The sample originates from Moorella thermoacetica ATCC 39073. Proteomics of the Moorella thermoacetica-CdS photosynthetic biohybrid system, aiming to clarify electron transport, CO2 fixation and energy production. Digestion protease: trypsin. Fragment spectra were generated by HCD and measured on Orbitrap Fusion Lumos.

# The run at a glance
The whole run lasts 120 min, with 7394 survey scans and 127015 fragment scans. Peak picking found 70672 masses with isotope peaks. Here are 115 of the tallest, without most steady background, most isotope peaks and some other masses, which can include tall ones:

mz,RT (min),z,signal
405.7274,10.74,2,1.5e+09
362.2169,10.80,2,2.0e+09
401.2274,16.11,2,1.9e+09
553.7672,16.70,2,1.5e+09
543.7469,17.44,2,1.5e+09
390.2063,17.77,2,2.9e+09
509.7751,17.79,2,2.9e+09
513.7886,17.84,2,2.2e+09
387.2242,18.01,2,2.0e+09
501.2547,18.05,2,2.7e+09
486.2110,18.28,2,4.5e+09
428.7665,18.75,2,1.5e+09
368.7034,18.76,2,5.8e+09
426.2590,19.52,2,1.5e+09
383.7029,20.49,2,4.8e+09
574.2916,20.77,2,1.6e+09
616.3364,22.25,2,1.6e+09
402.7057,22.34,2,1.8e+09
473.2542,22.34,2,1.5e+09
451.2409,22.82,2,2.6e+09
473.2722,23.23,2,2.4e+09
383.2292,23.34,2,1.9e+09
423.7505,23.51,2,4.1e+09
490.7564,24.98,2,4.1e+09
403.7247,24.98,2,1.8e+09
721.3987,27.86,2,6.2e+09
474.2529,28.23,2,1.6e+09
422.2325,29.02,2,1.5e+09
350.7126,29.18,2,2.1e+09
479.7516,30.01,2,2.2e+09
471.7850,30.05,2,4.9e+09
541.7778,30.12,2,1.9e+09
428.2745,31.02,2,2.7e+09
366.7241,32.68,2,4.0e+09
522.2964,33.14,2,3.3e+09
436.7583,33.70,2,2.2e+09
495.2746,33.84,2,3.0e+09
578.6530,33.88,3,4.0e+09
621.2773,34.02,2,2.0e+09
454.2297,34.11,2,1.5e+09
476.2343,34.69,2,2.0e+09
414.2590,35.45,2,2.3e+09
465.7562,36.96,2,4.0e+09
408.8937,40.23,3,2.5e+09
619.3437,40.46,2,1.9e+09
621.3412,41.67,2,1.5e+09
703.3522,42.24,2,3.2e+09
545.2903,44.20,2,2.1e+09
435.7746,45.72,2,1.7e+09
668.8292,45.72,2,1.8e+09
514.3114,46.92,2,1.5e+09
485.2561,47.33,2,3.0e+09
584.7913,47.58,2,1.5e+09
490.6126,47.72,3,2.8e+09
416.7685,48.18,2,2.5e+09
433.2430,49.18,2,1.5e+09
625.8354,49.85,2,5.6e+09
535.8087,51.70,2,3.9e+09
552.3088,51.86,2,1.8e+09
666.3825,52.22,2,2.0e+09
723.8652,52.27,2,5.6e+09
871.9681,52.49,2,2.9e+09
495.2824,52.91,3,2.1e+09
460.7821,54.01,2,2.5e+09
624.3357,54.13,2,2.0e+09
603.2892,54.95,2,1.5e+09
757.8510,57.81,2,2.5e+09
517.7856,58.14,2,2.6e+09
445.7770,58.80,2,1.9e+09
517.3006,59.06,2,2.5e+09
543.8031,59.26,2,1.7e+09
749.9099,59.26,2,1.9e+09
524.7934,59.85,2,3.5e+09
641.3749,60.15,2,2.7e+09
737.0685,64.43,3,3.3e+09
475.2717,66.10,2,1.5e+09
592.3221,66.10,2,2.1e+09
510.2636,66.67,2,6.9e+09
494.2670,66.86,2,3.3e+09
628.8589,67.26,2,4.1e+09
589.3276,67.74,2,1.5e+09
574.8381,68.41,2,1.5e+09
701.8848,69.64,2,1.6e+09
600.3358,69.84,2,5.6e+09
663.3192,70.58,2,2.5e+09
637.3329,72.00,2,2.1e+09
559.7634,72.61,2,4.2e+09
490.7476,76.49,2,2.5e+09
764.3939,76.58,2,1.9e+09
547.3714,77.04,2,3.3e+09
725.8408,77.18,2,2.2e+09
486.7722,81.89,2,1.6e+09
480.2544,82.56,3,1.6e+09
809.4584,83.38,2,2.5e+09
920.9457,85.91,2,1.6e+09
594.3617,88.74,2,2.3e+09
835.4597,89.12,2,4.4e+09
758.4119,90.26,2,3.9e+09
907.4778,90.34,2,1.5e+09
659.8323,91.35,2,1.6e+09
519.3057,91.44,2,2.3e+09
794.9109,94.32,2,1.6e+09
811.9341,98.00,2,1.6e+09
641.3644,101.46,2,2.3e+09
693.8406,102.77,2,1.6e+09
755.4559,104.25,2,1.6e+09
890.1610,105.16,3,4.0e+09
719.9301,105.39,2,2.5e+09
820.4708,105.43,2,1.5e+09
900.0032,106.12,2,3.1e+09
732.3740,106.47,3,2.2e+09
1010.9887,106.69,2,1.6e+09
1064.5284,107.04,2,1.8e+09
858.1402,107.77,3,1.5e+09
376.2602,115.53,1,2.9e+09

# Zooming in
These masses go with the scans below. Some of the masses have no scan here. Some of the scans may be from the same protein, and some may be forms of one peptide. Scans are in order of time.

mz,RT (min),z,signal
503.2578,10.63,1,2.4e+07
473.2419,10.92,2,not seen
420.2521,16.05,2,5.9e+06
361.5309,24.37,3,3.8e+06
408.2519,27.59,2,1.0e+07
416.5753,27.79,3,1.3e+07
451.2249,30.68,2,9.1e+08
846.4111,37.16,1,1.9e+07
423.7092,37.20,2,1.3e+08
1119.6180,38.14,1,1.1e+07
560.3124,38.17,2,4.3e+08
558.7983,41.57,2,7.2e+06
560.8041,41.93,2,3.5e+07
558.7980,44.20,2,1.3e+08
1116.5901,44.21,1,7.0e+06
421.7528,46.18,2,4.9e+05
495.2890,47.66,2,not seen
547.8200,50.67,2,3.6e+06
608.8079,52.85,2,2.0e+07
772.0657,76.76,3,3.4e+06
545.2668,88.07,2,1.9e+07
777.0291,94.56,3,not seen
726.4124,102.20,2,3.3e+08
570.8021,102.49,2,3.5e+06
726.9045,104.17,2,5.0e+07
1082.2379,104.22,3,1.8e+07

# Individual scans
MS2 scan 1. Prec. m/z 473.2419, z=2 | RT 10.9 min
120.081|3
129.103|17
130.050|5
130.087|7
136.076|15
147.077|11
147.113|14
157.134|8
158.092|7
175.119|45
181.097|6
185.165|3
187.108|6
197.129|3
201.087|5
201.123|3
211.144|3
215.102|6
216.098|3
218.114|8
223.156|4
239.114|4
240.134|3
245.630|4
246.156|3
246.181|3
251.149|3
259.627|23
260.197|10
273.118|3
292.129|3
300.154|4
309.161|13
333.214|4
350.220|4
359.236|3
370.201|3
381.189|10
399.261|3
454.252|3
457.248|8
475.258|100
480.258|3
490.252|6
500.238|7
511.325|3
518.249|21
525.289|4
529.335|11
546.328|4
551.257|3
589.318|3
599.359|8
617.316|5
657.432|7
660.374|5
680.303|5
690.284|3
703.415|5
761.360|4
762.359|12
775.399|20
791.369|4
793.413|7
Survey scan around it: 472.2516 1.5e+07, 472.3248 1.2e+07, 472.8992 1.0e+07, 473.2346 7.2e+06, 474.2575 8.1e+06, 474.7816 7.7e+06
Assignments: no assignments
Candidate: no confident match

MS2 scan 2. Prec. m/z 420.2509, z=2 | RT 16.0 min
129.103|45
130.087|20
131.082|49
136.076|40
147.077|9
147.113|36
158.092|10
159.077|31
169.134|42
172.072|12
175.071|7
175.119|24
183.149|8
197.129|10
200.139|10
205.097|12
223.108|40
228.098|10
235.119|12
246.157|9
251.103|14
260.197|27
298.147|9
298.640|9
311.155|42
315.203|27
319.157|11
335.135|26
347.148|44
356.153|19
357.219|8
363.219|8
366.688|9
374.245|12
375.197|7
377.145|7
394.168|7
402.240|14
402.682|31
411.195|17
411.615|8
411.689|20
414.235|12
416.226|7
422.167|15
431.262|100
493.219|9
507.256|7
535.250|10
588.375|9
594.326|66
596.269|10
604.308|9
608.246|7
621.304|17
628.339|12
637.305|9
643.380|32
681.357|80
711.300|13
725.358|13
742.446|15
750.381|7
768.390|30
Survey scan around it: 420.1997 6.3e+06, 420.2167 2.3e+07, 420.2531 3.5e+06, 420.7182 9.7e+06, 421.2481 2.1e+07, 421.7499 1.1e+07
Assignments:
ion	m/z
y1-H2O	129.103
y1-NH3	130.087
y1	147.113
a2	169.134
b2	197.129
y2-H2O	200.139
y3	315.203
y7	643.380
y8	742.446
Candidate: PVGAISPAK (80%)
Source protein: Dissimilatory sulfite reductase beta subunit (Moth_1600, Q2RI33), if the peptide is right

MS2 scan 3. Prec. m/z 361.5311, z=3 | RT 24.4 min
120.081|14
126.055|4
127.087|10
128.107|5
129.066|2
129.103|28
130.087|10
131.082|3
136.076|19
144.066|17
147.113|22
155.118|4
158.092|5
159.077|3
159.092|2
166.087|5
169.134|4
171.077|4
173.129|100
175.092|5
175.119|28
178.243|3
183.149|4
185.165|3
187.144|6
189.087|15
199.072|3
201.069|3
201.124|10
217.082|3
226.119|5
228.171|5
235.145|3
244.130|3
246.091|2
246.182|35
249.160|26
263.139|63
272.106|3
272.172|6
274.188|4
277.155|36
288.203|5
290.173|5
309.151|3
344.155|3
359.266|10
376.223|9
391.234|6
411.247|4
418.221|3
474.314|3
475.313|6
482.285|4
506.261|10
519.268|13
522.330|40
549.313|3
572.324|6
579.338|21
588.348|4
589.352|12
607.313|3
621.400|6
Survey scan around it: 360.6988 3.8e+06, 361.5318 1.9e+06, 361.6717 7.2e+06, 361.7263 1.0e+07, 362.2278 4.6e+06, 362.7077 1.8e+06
Assignments:
ion	m/z
a2	131.082
y1-NH3	158.092
b2	159.077
y1	175.119
b3-H2O	272.106
y2	274.188
y5++	290.173
y3	411.247
y4	482.285
y5	579.338
Candidate: TGMTLPAHVR (90%)
Source protein: Dissimilatory sulfite reductase beta subunit (Moth_1600, Q2RI33)

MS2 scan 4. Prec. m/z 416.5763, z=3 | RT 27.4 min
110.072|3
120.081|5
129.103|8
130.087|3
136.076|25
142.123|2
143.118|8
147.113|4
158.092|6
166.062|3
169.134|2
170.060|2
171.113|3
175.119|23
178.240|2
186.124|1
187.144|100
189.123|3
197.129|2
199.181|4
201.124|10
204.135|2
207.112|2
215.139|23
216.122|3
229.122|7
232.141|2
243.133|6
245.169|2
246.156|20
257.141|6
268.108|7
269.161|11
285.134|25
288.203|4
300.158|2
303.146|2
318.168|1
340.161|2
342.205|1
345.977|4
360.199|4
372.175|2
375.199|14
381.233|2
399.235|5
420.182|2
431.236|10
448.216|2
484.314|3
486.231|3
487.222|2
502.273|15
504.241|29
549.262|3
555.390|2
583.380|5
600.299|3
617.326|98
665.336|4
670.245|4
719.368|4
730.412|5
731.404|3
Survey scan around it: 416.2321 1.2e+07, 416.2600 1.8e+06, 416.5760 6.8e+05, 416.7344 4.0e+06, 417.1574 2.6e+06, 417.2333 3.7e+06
Assignments:
ion	m/z
Imm-Y	136.076
y1-NH3	158.092
b3-H2O++	169.134
y1	175.119
y4++	216.122
y2	246.156
IEV internal	342.205
y3	360.199
y4	431.236
b4	484.314
y5	502.273
a5	555.390
b5	583.380
y6	665.336
Candidate: KIIEVYAANAR (99%)
Source protein: Dissimilatory sulfite reductase beta subunit (Moth_1600, Q2RI33)
Likely also present: TLLEEAR, 2+, precursor 416.23. Ions: b2 215.139, y3 375.199, y4 504.241, y5 617.326, y6 730.412

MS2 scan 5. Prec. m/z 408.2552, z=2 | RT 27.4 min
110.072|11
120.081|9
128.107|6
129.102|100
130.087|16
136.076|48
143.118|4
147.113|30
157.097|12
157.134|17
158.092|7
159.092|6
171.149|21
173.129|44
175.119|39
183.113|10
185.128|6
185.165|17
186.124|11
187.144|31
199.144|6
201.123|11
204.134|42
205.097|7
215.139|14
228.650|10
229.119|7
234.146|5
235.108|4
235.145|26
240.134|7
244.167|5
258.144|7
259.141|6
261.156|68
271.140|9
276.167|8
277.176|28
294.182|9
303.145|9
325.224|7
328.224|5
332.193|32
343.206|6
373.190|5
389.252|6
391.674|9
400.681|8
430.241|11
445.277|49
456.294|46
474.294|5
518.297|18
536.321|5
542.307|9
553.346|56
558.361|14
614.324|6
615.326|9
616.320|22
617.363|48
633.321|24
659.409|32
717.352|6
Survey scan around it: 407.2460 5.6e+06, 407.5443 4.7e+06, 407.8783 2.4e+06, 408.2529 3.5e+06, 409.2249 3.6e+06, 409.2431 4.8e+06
Assignments:
ion	m/z
a2	129.102
y1-NH3	130.087
y1	147.113
b2	157.097
y2-H2O	186.124
y2	204.134
b3-H2O	240.134
b3	258.144
y3	261.156
TIL internal	328.224
y4	332.193
y5	445.277
y6	558.361
y7	659.409
Candidate: GVTILAGGK (99%)
Source protein: Dissimilatory sulfite reductase beta subunit (Moth_1600, Q2RI33)

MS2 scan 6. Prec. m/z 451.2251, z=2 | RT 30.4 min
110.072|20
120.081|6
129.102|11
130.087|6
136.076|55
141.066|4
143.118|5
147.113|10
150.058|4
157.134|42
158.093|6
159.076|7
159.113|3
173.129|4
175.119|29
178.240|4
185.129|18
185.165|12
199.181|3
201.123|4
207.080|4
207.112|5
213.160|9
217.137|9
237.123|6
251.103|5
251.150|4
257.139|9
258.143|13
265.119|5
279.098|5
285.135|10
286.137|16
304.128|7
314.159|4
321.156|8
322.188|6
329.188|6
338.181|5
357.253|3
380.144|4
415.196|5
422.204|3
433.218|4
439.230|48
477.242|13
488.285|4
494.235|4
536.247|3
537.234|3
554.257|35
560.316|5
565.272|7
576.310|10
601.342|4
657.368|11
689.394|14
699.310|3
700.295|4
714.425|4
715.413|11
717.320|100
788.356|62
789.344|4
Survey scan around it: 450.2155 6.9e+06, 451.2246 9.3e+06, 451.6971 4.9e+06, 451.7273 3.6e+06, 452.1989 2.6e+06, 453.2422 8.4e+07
Assignments:
ion	m/z
Imm-Y	136.076
a2	157.134
y1-NH3	158.093
y1	175.119
b2	185.129
TY-CO internal	237.123
YD-CO internal	251.103
TY internal	265.119
YD internal	279.098
y2-NH3	321.156
y2	338.181
YDT internal	380.144
y3-NH3	422.204
y3	439.230
y4-H2O	536.247
y4-NH3	537.234
y4	554.257
y5-H2O	699.310
y5-NH3	700.295
y5	717.320
y6	788.356
Candidate: LAYDTYR (99%)
Source protein: Dissimilatory sulfite reductase beta subunit (Moth_1600, Q2RI33)

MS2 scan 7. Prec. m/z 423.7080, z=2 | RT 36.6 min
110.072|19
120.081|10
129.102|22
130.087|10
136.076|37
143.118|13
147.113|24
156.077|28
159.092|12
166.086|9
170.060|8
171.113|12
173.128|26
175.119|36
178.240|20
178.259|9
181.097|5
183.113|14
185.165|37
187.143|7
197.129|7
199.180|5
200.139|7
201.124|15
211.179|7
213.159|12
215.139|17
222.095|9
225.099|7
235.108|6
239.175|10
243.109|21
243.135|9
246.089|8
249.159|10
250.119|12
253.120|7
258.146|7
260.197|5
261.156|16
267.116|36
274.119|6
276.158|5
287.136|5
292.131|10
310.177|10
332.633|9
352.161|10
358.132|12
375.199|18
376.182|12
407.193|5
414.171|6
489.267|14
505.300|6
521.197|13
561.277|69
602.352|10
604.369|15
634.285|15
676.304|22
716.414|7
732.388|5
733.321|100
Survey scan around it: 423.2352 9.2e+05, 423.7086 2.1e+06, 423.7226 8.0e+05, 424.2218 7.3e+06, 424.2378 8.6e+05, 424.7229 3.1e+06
Assignments:
ion	m/z
a2	143.118
Imm-W	159.092
b2	171.113
y1	175.119
a3	258.146
y2-NH3	287.136
y3	375.199
y4	561.277
y5	676.304
y6	733.321
Candidate: IGDWAER (99%)
Source protein: Dissimilatory sulfite reductase beta subunit (Moth_1600, Q2RI33)

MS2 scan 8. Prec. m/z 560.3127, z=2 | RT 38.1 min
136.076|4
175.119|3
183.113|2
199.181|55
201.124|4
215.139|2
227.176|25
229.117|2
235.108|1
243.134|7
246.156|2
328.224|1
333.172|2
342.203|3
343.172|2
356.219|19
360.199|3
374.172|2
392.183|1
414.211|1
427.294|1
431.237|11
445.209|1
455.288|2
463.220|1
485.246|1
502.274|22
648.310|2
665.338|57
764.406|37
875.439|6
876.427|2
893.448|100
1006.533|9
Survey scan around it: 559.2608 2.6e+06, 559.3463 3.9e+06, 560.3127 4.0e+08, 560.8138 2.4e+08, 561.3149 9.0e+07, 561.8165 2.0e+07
Compared with scan 4, the neutral mass is about 128.10 Da lighter. Shared peaks include scan 4's y1, y2, y3, y4, y5 and y6. Moved by the same mass: scan 4's b4 to 356.219 (b3 here), b5 to 455.288 (b4 here).
Assignments:
ion	m/z
Imm-Y	136.076
y1	175.119
a2	199.181
EV-CO internal	201.124
IE-CO internal	215.139
b2	227.176
EV internal	229.117
YA internal	235.108
IE internal	243.134
y2	246.156
a3	328.224
y6++	333.172
IEV internal	342.203
y3-NH3	343.172
b3	356.219
y3	360.199
EVY-H2O internal	374.172
EVY internal	392.183
y4-NH3	414.211
a4	427.294
y4	431.237
b4	455.288
EVYA internal	463.220
y5-NH3	485.246
y5	502.274
y6-NH3	648.310
y6	665.338
y7	764.406
y8-H2O	875.439
y8-NH3	876.427
y8	893.448
y9	1006.533
Candidate: IIEVYAANAR (99%)
Source protein: Dissimilatory sulfite reductase beta subunit (Moth_1600, Q2RI33)

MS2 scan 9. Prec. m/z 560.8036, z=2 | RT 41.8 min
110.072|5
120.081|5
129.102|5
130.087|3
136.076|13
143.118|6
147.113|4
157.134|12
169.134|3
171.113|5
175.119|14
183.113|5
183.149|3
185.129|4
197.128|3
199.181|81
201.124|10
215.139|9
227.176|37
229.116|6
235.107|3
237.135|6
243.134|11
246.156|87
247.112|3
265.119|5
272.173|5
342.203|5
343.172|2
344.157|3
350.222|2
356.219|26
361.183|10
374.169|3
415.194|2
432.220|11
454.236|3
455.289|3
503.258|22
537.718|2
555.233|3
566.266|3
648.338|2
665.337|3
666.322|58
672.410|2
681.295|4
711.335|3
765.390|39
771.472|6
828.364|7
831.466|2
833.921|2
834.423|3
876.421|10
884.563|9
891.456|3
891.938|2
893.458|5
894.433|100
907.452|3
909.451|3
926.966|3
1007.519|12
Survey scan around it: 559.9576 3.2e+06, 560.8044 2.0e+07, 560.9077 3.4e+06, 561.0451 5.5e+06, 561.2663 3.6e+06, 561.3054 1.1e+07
Against scan 8, the neutral mass is about 0.98 Da heavier. Shared peaks include that scan's b2, b3, b4, y1 and y2. Moved by the same mass: that scan's y3 to 361.183, y4 to 432.220, y5 to 503.258, y6 to 666.322, y7 to 765.390.
Assignments:
ion	m/z
Imm-Y	136.076
y1	175.119
a2	199.181
EV-CO internal	201.124
IE-CO internal	215.139
b2	227.176
EV internal	229.116
YA internal	235.107
IE internal	243.134
y2	246.156
IEV internal	342.203
y3-H2O	343.172
y3-NH3	344.157
b3	356.219
y3	361.183
y4-NH3	415.194
y4	432.220
b4	455.289
y5	503.258
y6	666.322
y7	765.390
y8-H2O	876.421
y8	894.433
y9	1007.519
Candidate: IIEVYAAN[Deamidated]AR (99%)
Source protein: Dissimilatory sulfite reductase beta subunit (Moth_1600, Q2RI33)

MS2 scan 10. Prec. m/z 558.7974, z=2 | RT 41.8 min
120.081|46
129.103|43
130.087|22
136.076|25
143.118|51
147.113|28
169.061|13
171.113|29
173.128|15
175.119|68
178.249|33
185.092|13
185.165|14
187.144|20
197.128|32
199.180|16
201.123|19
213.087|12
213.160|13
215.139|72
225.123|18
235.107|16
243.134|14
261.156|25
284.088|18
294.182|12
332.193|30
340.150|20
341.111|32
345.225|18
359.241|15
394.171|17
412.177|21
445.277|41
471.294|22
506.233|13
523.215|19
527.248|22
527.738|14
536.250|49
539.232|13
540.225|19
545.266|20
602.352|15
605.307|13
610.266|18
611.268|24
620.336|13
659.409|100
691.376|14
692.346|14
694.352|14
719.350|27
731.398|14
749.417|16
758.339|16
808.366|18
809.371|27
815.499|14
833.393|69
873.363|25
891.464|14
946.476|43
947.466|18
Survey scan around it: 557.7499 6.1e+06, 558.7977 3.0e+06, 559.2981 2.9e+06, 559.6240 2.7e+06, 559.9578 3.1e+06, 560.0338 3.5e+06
Compared with scan 5, the neutral mass is about 301.08 Da heavier. Shared peaks include that scan's y1, y3, y4, y5 and y7.
Assignments:
ion	m/z
y1-H2O	129.103
y1-NH3	130.087
y1	147.113
b2-H2O	169.061
y3	261.156
b3-H2O	284.088
y4	332.193
b4-H2O	341.111
y5	445.277
y7	659.409
y9	815.499
Candidate: EGDGVTILAGGK (99%)
Source protein: Dissimilatory sulfite reductase beta subunit (Moth_1600, Q2RI33)

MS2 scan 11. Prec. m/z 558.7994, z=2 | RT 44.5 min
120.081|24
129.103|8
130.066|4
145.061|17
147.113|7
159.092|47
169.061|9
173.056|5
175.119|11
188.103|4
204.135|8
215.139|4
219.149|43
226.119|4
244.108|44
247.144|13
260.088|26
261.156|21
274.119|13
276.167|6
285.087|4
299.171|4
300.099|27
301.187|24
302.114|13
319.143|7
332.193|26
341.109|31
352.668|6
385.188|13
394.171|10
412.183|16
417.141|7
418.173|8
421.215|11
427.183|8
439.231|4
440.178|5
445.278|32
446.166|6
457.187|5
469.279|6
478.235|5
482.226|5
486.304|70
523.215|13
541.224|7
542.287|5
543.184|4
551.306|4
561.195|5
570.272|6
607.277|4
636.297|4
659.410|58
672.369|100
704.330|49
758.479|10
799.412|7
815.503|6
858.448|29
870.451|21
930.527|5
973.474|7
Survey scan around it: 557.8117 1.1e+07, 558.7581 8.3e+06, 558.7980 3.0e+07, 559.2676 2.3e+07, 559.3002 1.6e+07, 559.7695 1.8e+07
Same precursor as scan 10, but 3 min later. The peaks in common include scan 10's y1, y3, y4, y5, y7 and y9.
Assignments:
ion	m/z
y1-H2O	129.103
y1	147.113
b2-H2O	169.061
y2	204.135
y3	261.156
LAGG internal	299.171
y4	332.193
b4-H2O	341.109
b5-H2O	440.178
y5	445.278
b6-H2O	541.224
y7	659.410
y8	758.479
y9	815.503
y10	930.527
Candidate: EGDGVTILAGGK (99%)
Source protein: Dissimilatory sulfite reductase beta subunit (Moth_1600, Q2RI33)
Likely also present: SGDWDAPITR, 2+, precursor 559.27. Ions: b2 145.061, y1 175.119, b3 260.088, y2 276.167, b4 446.166, y4 486.304, b5 561.195, y6 672.369, y7 858.448, y8 973.474

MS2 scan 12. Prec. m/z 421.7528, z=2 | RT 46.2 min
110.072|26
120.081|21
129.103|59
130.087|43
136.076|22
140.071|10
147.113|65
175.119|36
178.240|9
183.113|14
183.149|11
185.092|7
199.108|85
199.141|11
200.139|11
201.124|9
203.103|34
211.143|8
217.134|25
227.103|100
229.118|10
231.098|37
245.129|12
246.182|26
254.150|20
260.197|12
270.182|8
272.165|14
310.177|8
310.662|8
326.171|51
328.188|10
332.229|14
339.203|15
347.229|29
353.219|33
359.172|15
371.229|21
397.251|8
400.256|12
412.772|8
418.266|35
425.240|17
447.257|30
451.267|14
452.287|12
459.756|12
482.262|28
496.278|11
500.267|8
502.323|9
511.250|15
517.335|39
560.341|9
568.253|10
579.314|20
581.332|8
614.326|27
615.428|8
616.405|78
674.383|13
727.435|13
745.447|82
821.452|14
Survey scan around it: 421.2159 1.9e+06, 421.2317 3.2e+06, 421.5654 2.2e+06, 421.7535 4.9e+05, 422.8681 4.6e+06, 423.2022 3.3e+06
Assignments:
ion	m/z
y1-H2O	129.103
y1-NH3	130.087
y1	147.113
a2	199.108
y4-NH3++	201.124
b2	227.103
EV internal	229.118
y2	246.182
VVA internal	270.182
EVV-H2O internal	310.177
b3	326.171
EVV internal	328.188
y3	347.229
VVAT internal	371.229
y4-H2O	400.256
y4	418.266
b4	425.240
b5	496.278
y5	517.335
b6-H2O	579.314
y6	616.405
y7-H2O	727.435
y7	745.447
Candidate: PEVVATVK (99%)
Source protein: Dissimilatory sulfite reductase beta subunit (Moth_1600, Q2RI33)

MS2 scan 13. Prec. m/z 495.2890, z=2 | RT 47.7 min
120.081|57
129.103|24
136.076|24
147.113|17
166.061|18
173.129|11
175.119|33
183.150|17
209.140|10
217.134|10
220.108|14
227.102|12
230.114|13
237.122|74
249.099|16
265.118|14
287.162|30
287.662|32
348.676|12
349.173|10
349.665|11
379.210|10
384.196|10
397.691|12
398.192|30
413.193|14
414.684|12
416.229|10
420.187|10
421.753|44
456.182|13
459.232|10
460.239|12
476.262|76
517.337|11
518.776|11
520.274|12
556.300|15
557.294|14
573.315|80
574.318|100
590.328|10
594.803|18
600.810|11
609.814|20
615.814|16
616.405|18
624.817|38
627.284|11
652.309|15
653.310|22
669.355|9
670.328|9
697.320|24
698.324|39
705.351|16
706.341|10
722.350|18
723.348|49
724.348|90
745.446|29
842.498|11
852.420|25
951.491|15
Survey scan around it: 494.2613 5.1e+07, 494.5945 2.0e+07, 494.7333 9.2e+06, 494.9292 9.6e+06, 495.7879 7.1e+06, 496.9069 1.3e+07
Against scan 12, the neutral mass is about 147.07 Da heavier. Shared peaks include scan 12's y1, y5, y6 and y7.
Assignments:
ion	m/z
Imm-F	120.081
y1-H2O	129.103
y1	147.113
a2	217.134
y8++	421.753
y5	517.337
y6	616.405
y7	745.446
y8	842.498
Candidate: FPEVVATVK (90%)
Source protein: Dissimilatory sulfite reductase beta subunit (Moth_1600, Q2RI33)
Likely also present: FHHGFAPLPPGFR, 3+, precursor 493.93. Ions: y1 175.119, y3 379.210, y4 476.262, y5 573.315, b6 697.320

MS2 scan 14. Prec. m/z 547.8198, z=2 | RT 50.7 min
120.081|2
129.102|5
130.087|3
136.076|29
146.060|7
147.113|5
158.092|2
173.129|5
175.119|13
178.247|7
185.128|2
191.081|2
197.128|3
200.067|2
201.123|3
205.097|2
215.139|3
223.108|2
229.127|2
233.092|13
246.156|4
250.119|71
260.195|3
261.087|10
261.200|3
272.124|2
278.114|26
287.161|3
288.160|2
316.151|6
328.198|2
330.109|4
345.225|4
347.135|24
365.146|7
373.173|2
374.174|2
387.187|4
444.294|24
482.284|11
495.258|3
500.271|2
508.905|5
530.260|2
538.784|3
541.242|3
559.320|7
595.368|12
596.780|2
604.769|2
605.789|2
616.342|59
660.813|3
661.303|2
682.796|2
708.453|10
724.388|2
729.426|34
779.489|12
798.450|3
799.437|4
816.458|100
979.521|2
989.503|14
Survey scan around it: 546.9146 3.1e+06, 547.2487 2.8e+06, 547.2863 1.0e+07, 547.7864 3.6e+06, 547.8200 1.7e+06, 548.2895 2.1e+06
Assignments:
ion	m/z
y1-NH3	158.092
y1	175.119
b3	316.151
b4	387.187
y4	482.284
b5	500.271
y5	595.368
y6	708.453
y7	779.489
Candidate: SDIALLGIHR (80%)
Source protein: Dissimilatory sulfite reductase beta subunit (Moth_1600, Q2RI33), if the peptide is right

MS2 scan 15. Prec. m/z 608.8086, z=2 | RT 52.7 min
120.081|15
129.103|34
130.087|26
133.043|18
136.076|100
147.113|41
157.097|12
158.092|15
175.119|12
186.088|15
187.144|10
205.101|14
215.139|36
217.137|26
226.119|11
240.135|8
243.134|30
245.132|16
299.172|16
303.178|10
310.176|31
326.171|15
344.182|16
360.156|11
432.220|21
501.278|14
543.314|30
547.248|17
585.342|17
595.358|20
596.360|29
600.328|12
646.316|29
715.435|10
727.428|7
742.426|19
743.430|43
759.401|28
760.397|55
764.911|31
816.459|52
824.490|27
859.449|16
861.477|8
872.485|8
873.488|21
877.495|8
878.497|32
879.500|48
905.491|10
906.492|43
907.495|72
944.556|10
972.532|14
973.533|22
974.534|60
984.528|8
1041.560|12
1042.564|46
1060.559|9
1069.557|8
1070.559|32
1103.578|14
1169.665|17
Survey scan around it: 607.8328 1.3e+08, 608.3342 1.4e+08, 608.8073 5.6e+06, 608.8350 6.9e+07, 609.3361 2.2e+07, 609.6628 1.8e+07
Assignments:
ion	m/z
y1-H2O	129.103
y1-NH3	130.087
Imm-C(cam)	133.043
y1	147.113
a2	205.101
y5	543.314
y7	727.428
y8	824.490
y9	984.528
Candidate: TMC[Carbamidomethyl]PALPLADK (85%)
Source protein: Dissimilatory sulfite reductase beta subunit (Moth_1600, Q2RI33)

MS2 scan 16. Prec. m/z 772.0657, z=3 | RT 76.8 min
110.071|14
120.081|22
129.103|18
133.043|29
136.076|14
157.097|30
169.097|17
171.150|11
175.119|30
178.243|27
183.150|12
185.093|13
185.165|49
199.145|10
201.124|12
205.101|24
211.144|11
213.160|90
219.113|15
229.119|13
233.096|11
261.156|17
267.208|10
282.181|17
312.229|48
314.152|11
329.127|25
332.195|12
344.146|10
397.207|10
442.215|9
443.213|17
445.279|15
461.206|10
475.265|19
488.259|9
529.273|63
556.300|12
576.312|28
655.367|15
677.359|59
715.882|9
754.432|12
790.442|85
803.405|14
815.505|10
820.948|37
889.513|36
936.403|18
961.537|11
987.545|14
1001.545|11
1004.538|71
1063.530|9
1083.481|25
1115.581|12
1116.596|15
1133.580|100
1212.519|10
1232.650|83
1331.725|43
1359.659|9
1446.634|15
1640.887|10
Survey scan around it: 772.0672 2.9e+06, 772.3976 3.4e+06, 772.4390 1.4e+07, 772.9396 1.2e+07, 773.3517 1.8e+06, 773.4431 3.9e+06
Relative to scan 11, the neutral mass is about 1197.59 Da heavier. The peaks in common include scan 11's y3, y4, y5 and y9.
Assignments:
ion	m/z
y1-H2O	129.103
Imm-C(cam)	133.043
a2	205.101
b2	233.096
y3	261.156
y4	332.195
y5	445.279
y15++	715.882
y9	815.505
y17++	820.948
y20++	961.537
y11	987.545
y12	1116.596
y17	1640.887
Candidate: TMC[Carbamidomethyl]PALPLADKEGDGVTILAGGK (90%)
Source protein: Dissimilatory sulfite reductase beta subunit (Moth_1600, Q2RI33)

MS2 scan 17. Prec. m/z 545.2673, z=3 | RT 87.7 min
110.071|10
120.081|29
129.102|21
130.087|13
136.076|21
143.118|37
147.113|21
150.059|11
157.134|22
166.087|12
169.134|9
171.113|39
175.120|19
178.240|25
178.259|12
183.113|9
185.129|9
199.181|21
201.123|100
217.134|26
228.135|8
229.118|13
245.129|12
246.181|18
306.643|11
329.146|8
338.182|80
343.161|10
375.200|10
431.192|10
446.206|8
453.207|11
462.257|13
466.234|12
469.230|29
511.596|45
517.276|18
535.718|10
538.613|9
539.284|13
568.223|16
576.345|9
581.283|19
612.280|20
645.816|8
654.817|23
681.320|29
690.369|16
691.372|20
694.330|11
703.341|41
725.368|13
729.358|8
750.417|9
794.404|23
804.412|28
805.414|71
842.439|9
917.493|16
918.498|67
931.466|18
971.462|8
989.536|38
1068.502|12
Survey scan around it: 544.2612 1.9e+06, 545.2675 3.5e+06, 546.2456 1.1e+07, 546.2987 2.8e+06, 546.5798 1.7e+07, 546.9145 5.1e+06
Assignments:
ion	m/z
Imm-H	110.071
Imm-F	120.081
Imm-Y	136.076
y1	175.120
a2	201.123
b2	229.118
y2	338.182
y3	453.207
y7++	466.234
y11+++	469.230
y9++	581.283
PFTEH internal	612.280
y10-H2O++	645.816
y10++	654.817
y5	681.320
y11-H2O++	694.330
b6	703.341
y6	794.404
y7	931.466
Candidate: DLPFTEHLIDDYR (99%)
Source protein: Dissimilatory sulfite reductase beta subunit (Moth_1600, Q2RI33)

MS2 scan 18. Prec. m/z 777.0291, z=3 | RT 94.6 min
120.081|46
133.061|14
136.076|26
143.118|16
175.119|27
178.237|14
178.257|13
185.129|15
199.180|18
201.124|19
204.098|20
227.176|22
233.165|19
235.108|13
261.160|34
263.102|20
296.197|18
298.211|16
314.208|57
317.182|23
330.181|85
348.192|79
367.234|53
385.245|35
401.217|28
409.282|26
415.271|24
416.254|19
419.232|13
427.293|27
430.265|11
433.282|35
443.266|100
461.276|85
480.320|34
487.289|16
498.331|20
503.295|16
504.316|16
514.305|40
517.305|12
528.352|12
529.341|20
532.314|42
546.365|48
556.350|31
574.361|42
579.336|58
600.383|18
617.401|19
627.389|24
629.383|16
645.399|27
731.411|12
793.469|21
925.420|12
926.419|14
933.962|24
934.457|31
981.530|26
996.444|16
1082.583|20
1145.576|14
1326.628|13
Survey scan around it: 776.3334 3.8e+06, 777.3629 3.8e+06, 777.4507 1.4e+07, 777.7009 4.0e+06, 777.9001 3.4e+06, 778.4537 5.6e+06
Assignments:
ion	m/z
Imm-F	120.081
Imm-Y	136.076
a2	143.118
y1	175.119
y5	579.336
y7	793.469
y9	981.530
y10	1082.583
Candidate: AVM[Oxidation]DELM[Oxidation]DYFTGMTLPAHVR (90%)
Source protein: Dissimilatory sulfite reductase beta subunit (Moth_1600, Q2RI33)

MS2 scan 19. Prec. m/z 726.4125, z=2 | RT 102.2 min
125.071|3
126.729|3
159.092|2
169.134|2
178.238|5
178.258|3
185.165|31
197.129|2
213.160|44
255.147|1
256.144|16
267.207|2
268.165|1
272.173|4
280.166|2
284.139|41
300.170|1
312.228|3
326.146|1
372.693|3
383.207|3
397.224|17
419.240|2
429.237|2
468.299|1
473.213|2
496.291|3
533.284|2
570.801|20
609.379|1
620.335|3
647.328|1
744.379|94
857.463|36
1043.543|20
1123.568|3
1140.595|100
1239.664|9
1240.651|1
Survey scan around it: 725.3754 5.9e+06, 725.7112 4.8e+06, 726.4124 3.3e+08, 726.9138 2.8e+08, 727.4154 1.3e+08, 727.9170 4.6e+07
Assignments:
ion	m/z
Imm-W	159.092
VP-CO internal	169.134
a2	185.165
VP internal	197.129
b2	213.160
y2-NH3	255.147
PW-CO internal	256.144
y2	272.173
PW internal	284.139
WL internal	300.170
b3	312.228
PNN internal	326.146
y6++	372.693
VPW internal	383.207
PWL internal	397.224
y3	419.240
y7++	429.237
PNNF internal	473.213
IVPW internal	496.291
y4	533.284
y9++	570.801
y10++	620.335
y5	647.328
y6	744.379
y7	857.463
y8	1043.543
y9-NH3	1123.568
y9	1140.595
y10	1239.664
Candidate: VIVPWLPNNFPR (99%)
Source protein: Dissimilatory sulfite reductase beta subunit (Moth_1600, Q2RI33)

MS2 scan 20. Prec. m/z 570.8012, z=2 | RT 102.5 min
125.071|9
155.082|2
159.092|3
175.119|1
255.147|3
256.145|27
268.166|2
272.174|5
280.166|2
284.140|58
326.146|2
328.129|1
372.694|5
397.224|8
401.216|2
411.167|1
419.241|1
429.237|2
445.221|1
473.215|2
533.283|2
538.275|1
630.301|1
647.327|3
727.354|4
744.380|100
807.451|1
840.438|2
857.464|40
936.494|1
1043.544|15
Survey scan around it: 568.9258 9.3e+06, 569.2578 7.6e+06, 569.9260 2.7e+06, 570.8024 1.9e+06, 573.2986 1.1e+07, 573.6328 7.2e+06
Compared with scan 19, the neutral mass is about 311.22 Da lighter. The peaks in common include scan 19's y3, y4, y5, y6, y6++, y7, y7++ and y8.
Assignments:
ion	m/z
Imm-W	159.092
y1	175.119
y2-NH3	255.147
a2	256.145
y2	272.174
b2	284.140
PNN internal	326.146
y6++	372.694
b3	397.224
y3	419.241
y7++	429.237
PNNF internal	473.215
y4	533.283
y5-NH3	630.301
y5	647.327
y6-NH3	727.354
y6	744.380
y7-NH3	840.438
y7	857.464
y8	1043.544
Candidate: PWLPNNFPR (99%)
Source protein: Dissimilatory sulfite reductase beta subunit (Moth_1600, Q2RI33)

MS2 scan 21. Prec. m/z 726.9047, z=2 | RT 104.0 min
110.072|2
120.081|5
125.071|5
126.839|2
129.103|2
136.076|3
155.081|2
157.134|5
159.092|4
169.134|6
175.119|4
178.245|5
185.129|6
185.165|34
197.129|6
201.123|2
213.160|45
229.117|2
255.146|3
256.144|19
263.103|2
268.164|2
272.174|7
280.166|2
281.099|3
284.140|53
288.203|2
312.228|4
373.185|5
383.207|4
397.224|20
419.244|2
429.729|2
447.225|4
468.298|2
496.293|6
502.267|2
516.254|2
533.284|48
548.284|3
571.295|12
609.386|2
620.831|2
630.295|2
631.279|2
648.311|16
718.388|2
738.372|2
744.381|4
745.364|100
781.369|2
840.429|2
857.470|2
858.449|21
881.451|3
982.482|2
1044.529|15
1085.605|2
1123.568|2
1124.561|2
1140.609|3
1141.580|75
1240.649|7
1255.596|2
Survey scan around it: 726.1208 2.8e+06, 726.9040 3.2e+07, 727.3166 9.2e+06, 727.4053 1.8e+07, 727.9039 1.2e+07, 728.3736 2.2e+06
Relative to scan 19, this peptide measures about 0.98 Da heavier. Recurring here: scan 19's b2, b3, y2, y3 and y4. Moved by the same mass, divided by the ion's charge: that scan's y5 to 648.311, y6 to 745.364, y6++ to 373.185, y7 to 858.449, y7++ to 429.729.
Assignments:
ion	m/z
Imm-F	120.081
Imm-W	159.092
VP-CO internal	169.134
y1	175.119
a2	185.165
VP internal	197.129
b2	213.160
y2-NH3	255.146
PW-CO internal	256.144
y2	272.174
PW internal	284.140
b3	312.228
y6++	373.185
VPW internal	383.207
PWL internal	397.224
y3	419.244
y7++	429.729
IVPW internal	496.293
y4-NH3	516.254
y4	533.284
y9++	571.295
y10++	620.831
y5-NH3	631.279
y5	648.311
precursor-NH3++	718.388
y6	745.364
y7	858.449
y8	1044.529
y9-NH3	1124.561
y9	1141.580
y10	1240.649
Candidate: VIVPWLPN[Deamidated]NFPR (98%)
Source protein: Dissimilatory sulfite reductase beta subunit (Moth_1600, Q2RI33)

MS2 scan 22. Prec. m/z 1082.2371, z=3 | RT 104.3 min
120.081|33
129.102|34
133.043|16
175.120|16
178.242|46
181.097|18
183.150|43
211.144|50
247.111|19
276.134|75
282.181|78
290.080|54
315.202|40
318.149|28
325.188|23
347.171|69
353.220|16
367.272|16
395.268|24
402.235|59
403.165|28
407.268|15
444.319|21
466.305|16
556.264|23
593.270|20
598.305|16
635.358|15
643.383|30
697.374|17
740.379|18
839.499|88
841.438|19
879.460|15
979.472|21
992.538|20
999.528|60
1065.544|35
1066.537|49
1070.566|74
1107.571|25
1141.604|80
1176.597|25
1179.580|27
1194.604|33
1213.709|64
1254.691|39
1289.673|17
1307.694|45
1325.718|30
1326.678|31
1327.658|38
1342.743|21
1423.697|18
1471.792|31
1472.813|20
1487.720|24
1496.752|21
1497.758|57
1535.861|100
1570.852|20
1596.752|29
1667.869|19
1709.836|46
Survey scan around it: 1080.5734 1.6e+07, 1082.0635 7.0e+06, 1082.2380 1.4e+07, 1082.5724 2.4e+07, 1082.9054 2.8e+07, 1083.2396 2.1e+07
Assignments:
ion	m/z
y1-H2O	129.102
Imm-C(cam)	133.043
PLA internal	282.181
y3	315.202
PVGA internal	325.188
IPLA internal	395.268
y4	402.235
IC[Carbamidomethyl]E internal	403.165
PPIV internal	407.268
PLAIA internal	466.305
y7	643.383
y9	839.499
b8	879.460
b9	992.538
y10	999.528
y11	1070.566
b10	1107.571
y12	1141.604
b11-H2O	1176.597
b11	1194.604
y13	1254.691
b12-H2O	1289.673
b12	1307.694
y14	1325.718
y16	1535.861
b14	1596.752
b15	1709.836
Candidate: KPPIVDDNIDSIC[Carbamidomethyl]EIPLAIAAC[Carbamidomethyl]PVGAISPAK (99%)
Source protein: Dissimilatory sulfite reductase beta subunit (Moth_1600, Q2RI33)
Likely also present: FQAVM[Oxidation]VEEPTVEETIAILK, 2+, precursor 1082.07. Ions: b2 276.134, b3 347.171, y4 444.319, y11 1213.709, y12 1342.743, y13 1471.792, y14 1570.852

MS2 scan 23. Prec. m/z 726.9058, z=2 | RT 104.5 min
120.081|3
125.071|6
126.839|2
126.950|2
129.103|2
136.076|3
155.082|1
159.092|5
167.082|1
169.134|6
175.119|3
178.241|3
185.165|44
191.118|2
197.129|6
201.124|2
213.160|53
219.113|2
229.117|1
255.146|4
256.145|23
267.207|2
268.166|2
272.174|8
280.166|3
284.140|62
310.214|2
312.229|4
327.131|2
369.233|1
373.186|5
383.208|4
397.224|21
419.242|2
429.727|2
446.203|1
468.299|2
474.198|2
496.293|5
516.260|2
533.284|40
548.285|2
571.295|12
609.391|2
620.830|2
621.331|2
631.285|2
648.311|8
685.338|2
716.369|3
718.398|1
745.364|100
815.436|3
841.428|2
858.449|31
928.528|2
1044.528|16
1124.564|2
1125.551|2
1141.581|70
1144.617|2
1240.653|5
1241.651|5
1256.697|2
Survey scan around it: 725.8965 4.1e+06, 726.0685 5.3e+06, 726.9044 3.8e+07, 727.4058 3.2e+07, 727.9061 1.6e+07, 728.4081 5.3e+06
Same precursor as scan 21. Recurring here: that scan's y6++, y7, y7++, y8, y9, y9++, y10 and y10++.
Assignments:
ion	m/z
Imm-F	120.081
Imm-W	159.092
VP-CO internal	169.134
y1	175.119
a2	185.165
VP internal	197.129
b2	213.160
y2-NH3	255.146
PW-CO internal	256.145
y2	272.174
PW internal	284.140
IVP internal	310.214
b3	312.229
PN[Deamidated]N internal	327.131
y6++	373.186
VPW internal	383.208
PWL internal	397.224
y3	419.242
y7++	429.727
PN[Deamidated]NF internal	474.198
IVPW internal	496.293
y4-NH3	516.260
y4	533.284
y9++	571.295
y10++	620.830
y10++ iso1	621.331
y5-NH3	631.285
y5	648.311
precursor-NH3++	718.398
y6	745.364
y7-NH3	841.428
y7	858.449
y8	1044.528
y9-NH3	1124.564
y9	1141.581
y10	1240.653
y10 iso1	1241.651
Candidate: VIVPWLPN[Deamidated]NFPR (98%)
Source protein: Dissimilatory sulfite reductase beta subunit (Moth_1600, Q2RI33)

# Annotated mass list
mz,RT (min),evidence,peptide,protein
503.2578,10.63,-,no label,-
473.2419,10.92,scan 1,no label,-
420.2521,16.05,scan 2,PVGAISPAK (uncertain),"Dissimilatory sulfite reductase beta subunit (Q2RI33), if the peptide is right"
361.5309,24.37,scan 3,TGMTLPAHVR,Dissimilatory sulfite reductase beta subunit (Q2RI33)
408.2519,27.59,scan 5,GVTILAGGK,Dissimilatory sulfite reductase beta subunit (Q2RI33)
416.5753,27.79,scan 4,KIIEVYAANAR,Dissimilatory sulfite reductase beta subunit (Q2RI33)
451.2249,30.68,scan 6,LAYDTYR,Dissimilatory sulfite reductase beta subunit (Q2RI33)
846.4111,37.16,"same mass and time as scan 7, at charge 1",IGDWAER,Dissimilatory sulfite reductase beta subunit (Q2RI33)
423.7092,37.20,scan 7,IGDWAER,Dissimilatory sulfite reductase beta subunit (Q2RI33)
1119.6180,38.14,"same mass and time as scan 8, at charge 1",IIEVYAANAR,Dissimilatory sulfite reductase beta subunit (Q2RI33)
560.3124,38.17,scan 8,IIEVYAANAR,Dissimilatory sulfite reductase beta subunit (Q2RI33)
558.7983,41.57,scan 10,EGDGVTILAGGK,Dissimilatory sulfite reductase beta subunit (Q2RI33)
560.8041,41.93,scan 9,IIEVYAAN[Deamidated]AR,Dissimilatory sulfite reductase beta subunit (Q2RI33)
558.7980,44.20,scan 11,EGDGVTILAGGK,Dissimilatory sulfite reductase beta subunit (Q2RI33)
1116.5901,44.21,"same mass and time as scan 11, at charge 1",EGDGVTILAGGK,Dissimilatory sulfite reductase beta subunit (Q2RI33)
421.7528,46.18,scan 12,PEVVATVK,Dissimilatory sulfite reductase beta subunit (Q2RI33)
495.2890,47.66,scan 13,FPEVVATVK,Dissimilatory sulfite reductase beta subunit (Q2RI33)
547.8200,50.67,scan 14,SDIALLGIHR (uncertain),"Dissimilatory sulfite reductase beta subunit (Q2RI33), if the peptide is right"
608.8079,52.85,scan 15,TMC[Carbamidomethyl]PALPLADK,Dissimilatory sulfite reductase beta subunit (Q2RI33)
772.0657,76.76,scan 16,TMC[Carbamidomethyl]PALPLADKEGDGVTILAGGK,Dissimilatory sulfite reductase beta subunit (Q2RI33)
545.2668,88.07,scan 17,DLPFTEHLIDDYR,Dissimilatory sulfite reductase beta subunit (Q2RI33)
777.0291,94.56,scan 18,AVM[Oxidation]DELM[Oxidation]DYFTGMTLPAHVR,Dissimilatory sulfite reductase beta subunit (Q2RI33)
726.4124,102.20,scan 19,VIVPWLPNNFPR,Dissimilatory sulfite reductase beta subunit (Q2RI33)
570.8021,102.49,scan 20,PWLPNNFPR,Dissimilatory sulfite reductase beta subunit (Q2RI33)
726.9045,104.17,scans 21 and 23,VIVPWLPN[Deamidated]NFPR,Dissimilatory sulfite reductase beta subunit (Q2RI33)
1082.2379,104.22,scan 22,KPPIVDDNIDSIC[Carbamidomethyl]EIPLAIAAC[Carbamidomethyl]PVGAISPAK,Dissimilatory sulfite reductase beta subunit (Q2RI33)

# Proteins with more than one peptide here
- Scans 3, 4, 5, 6, 7, 8, 9, 10, 11, 12, 13, 15, 16, 17, 18, 19, 20, 21, 22 and 23: 16 peptides of Dissimilatory sulfite reductase beta subunit (Moth_1600, Q2RI33). These scans cover residues 167-186, 212-242, 265-287, 300-331, 336-342 and 353-372 of its 395 residues. Scans 2 and 14 may belong here too.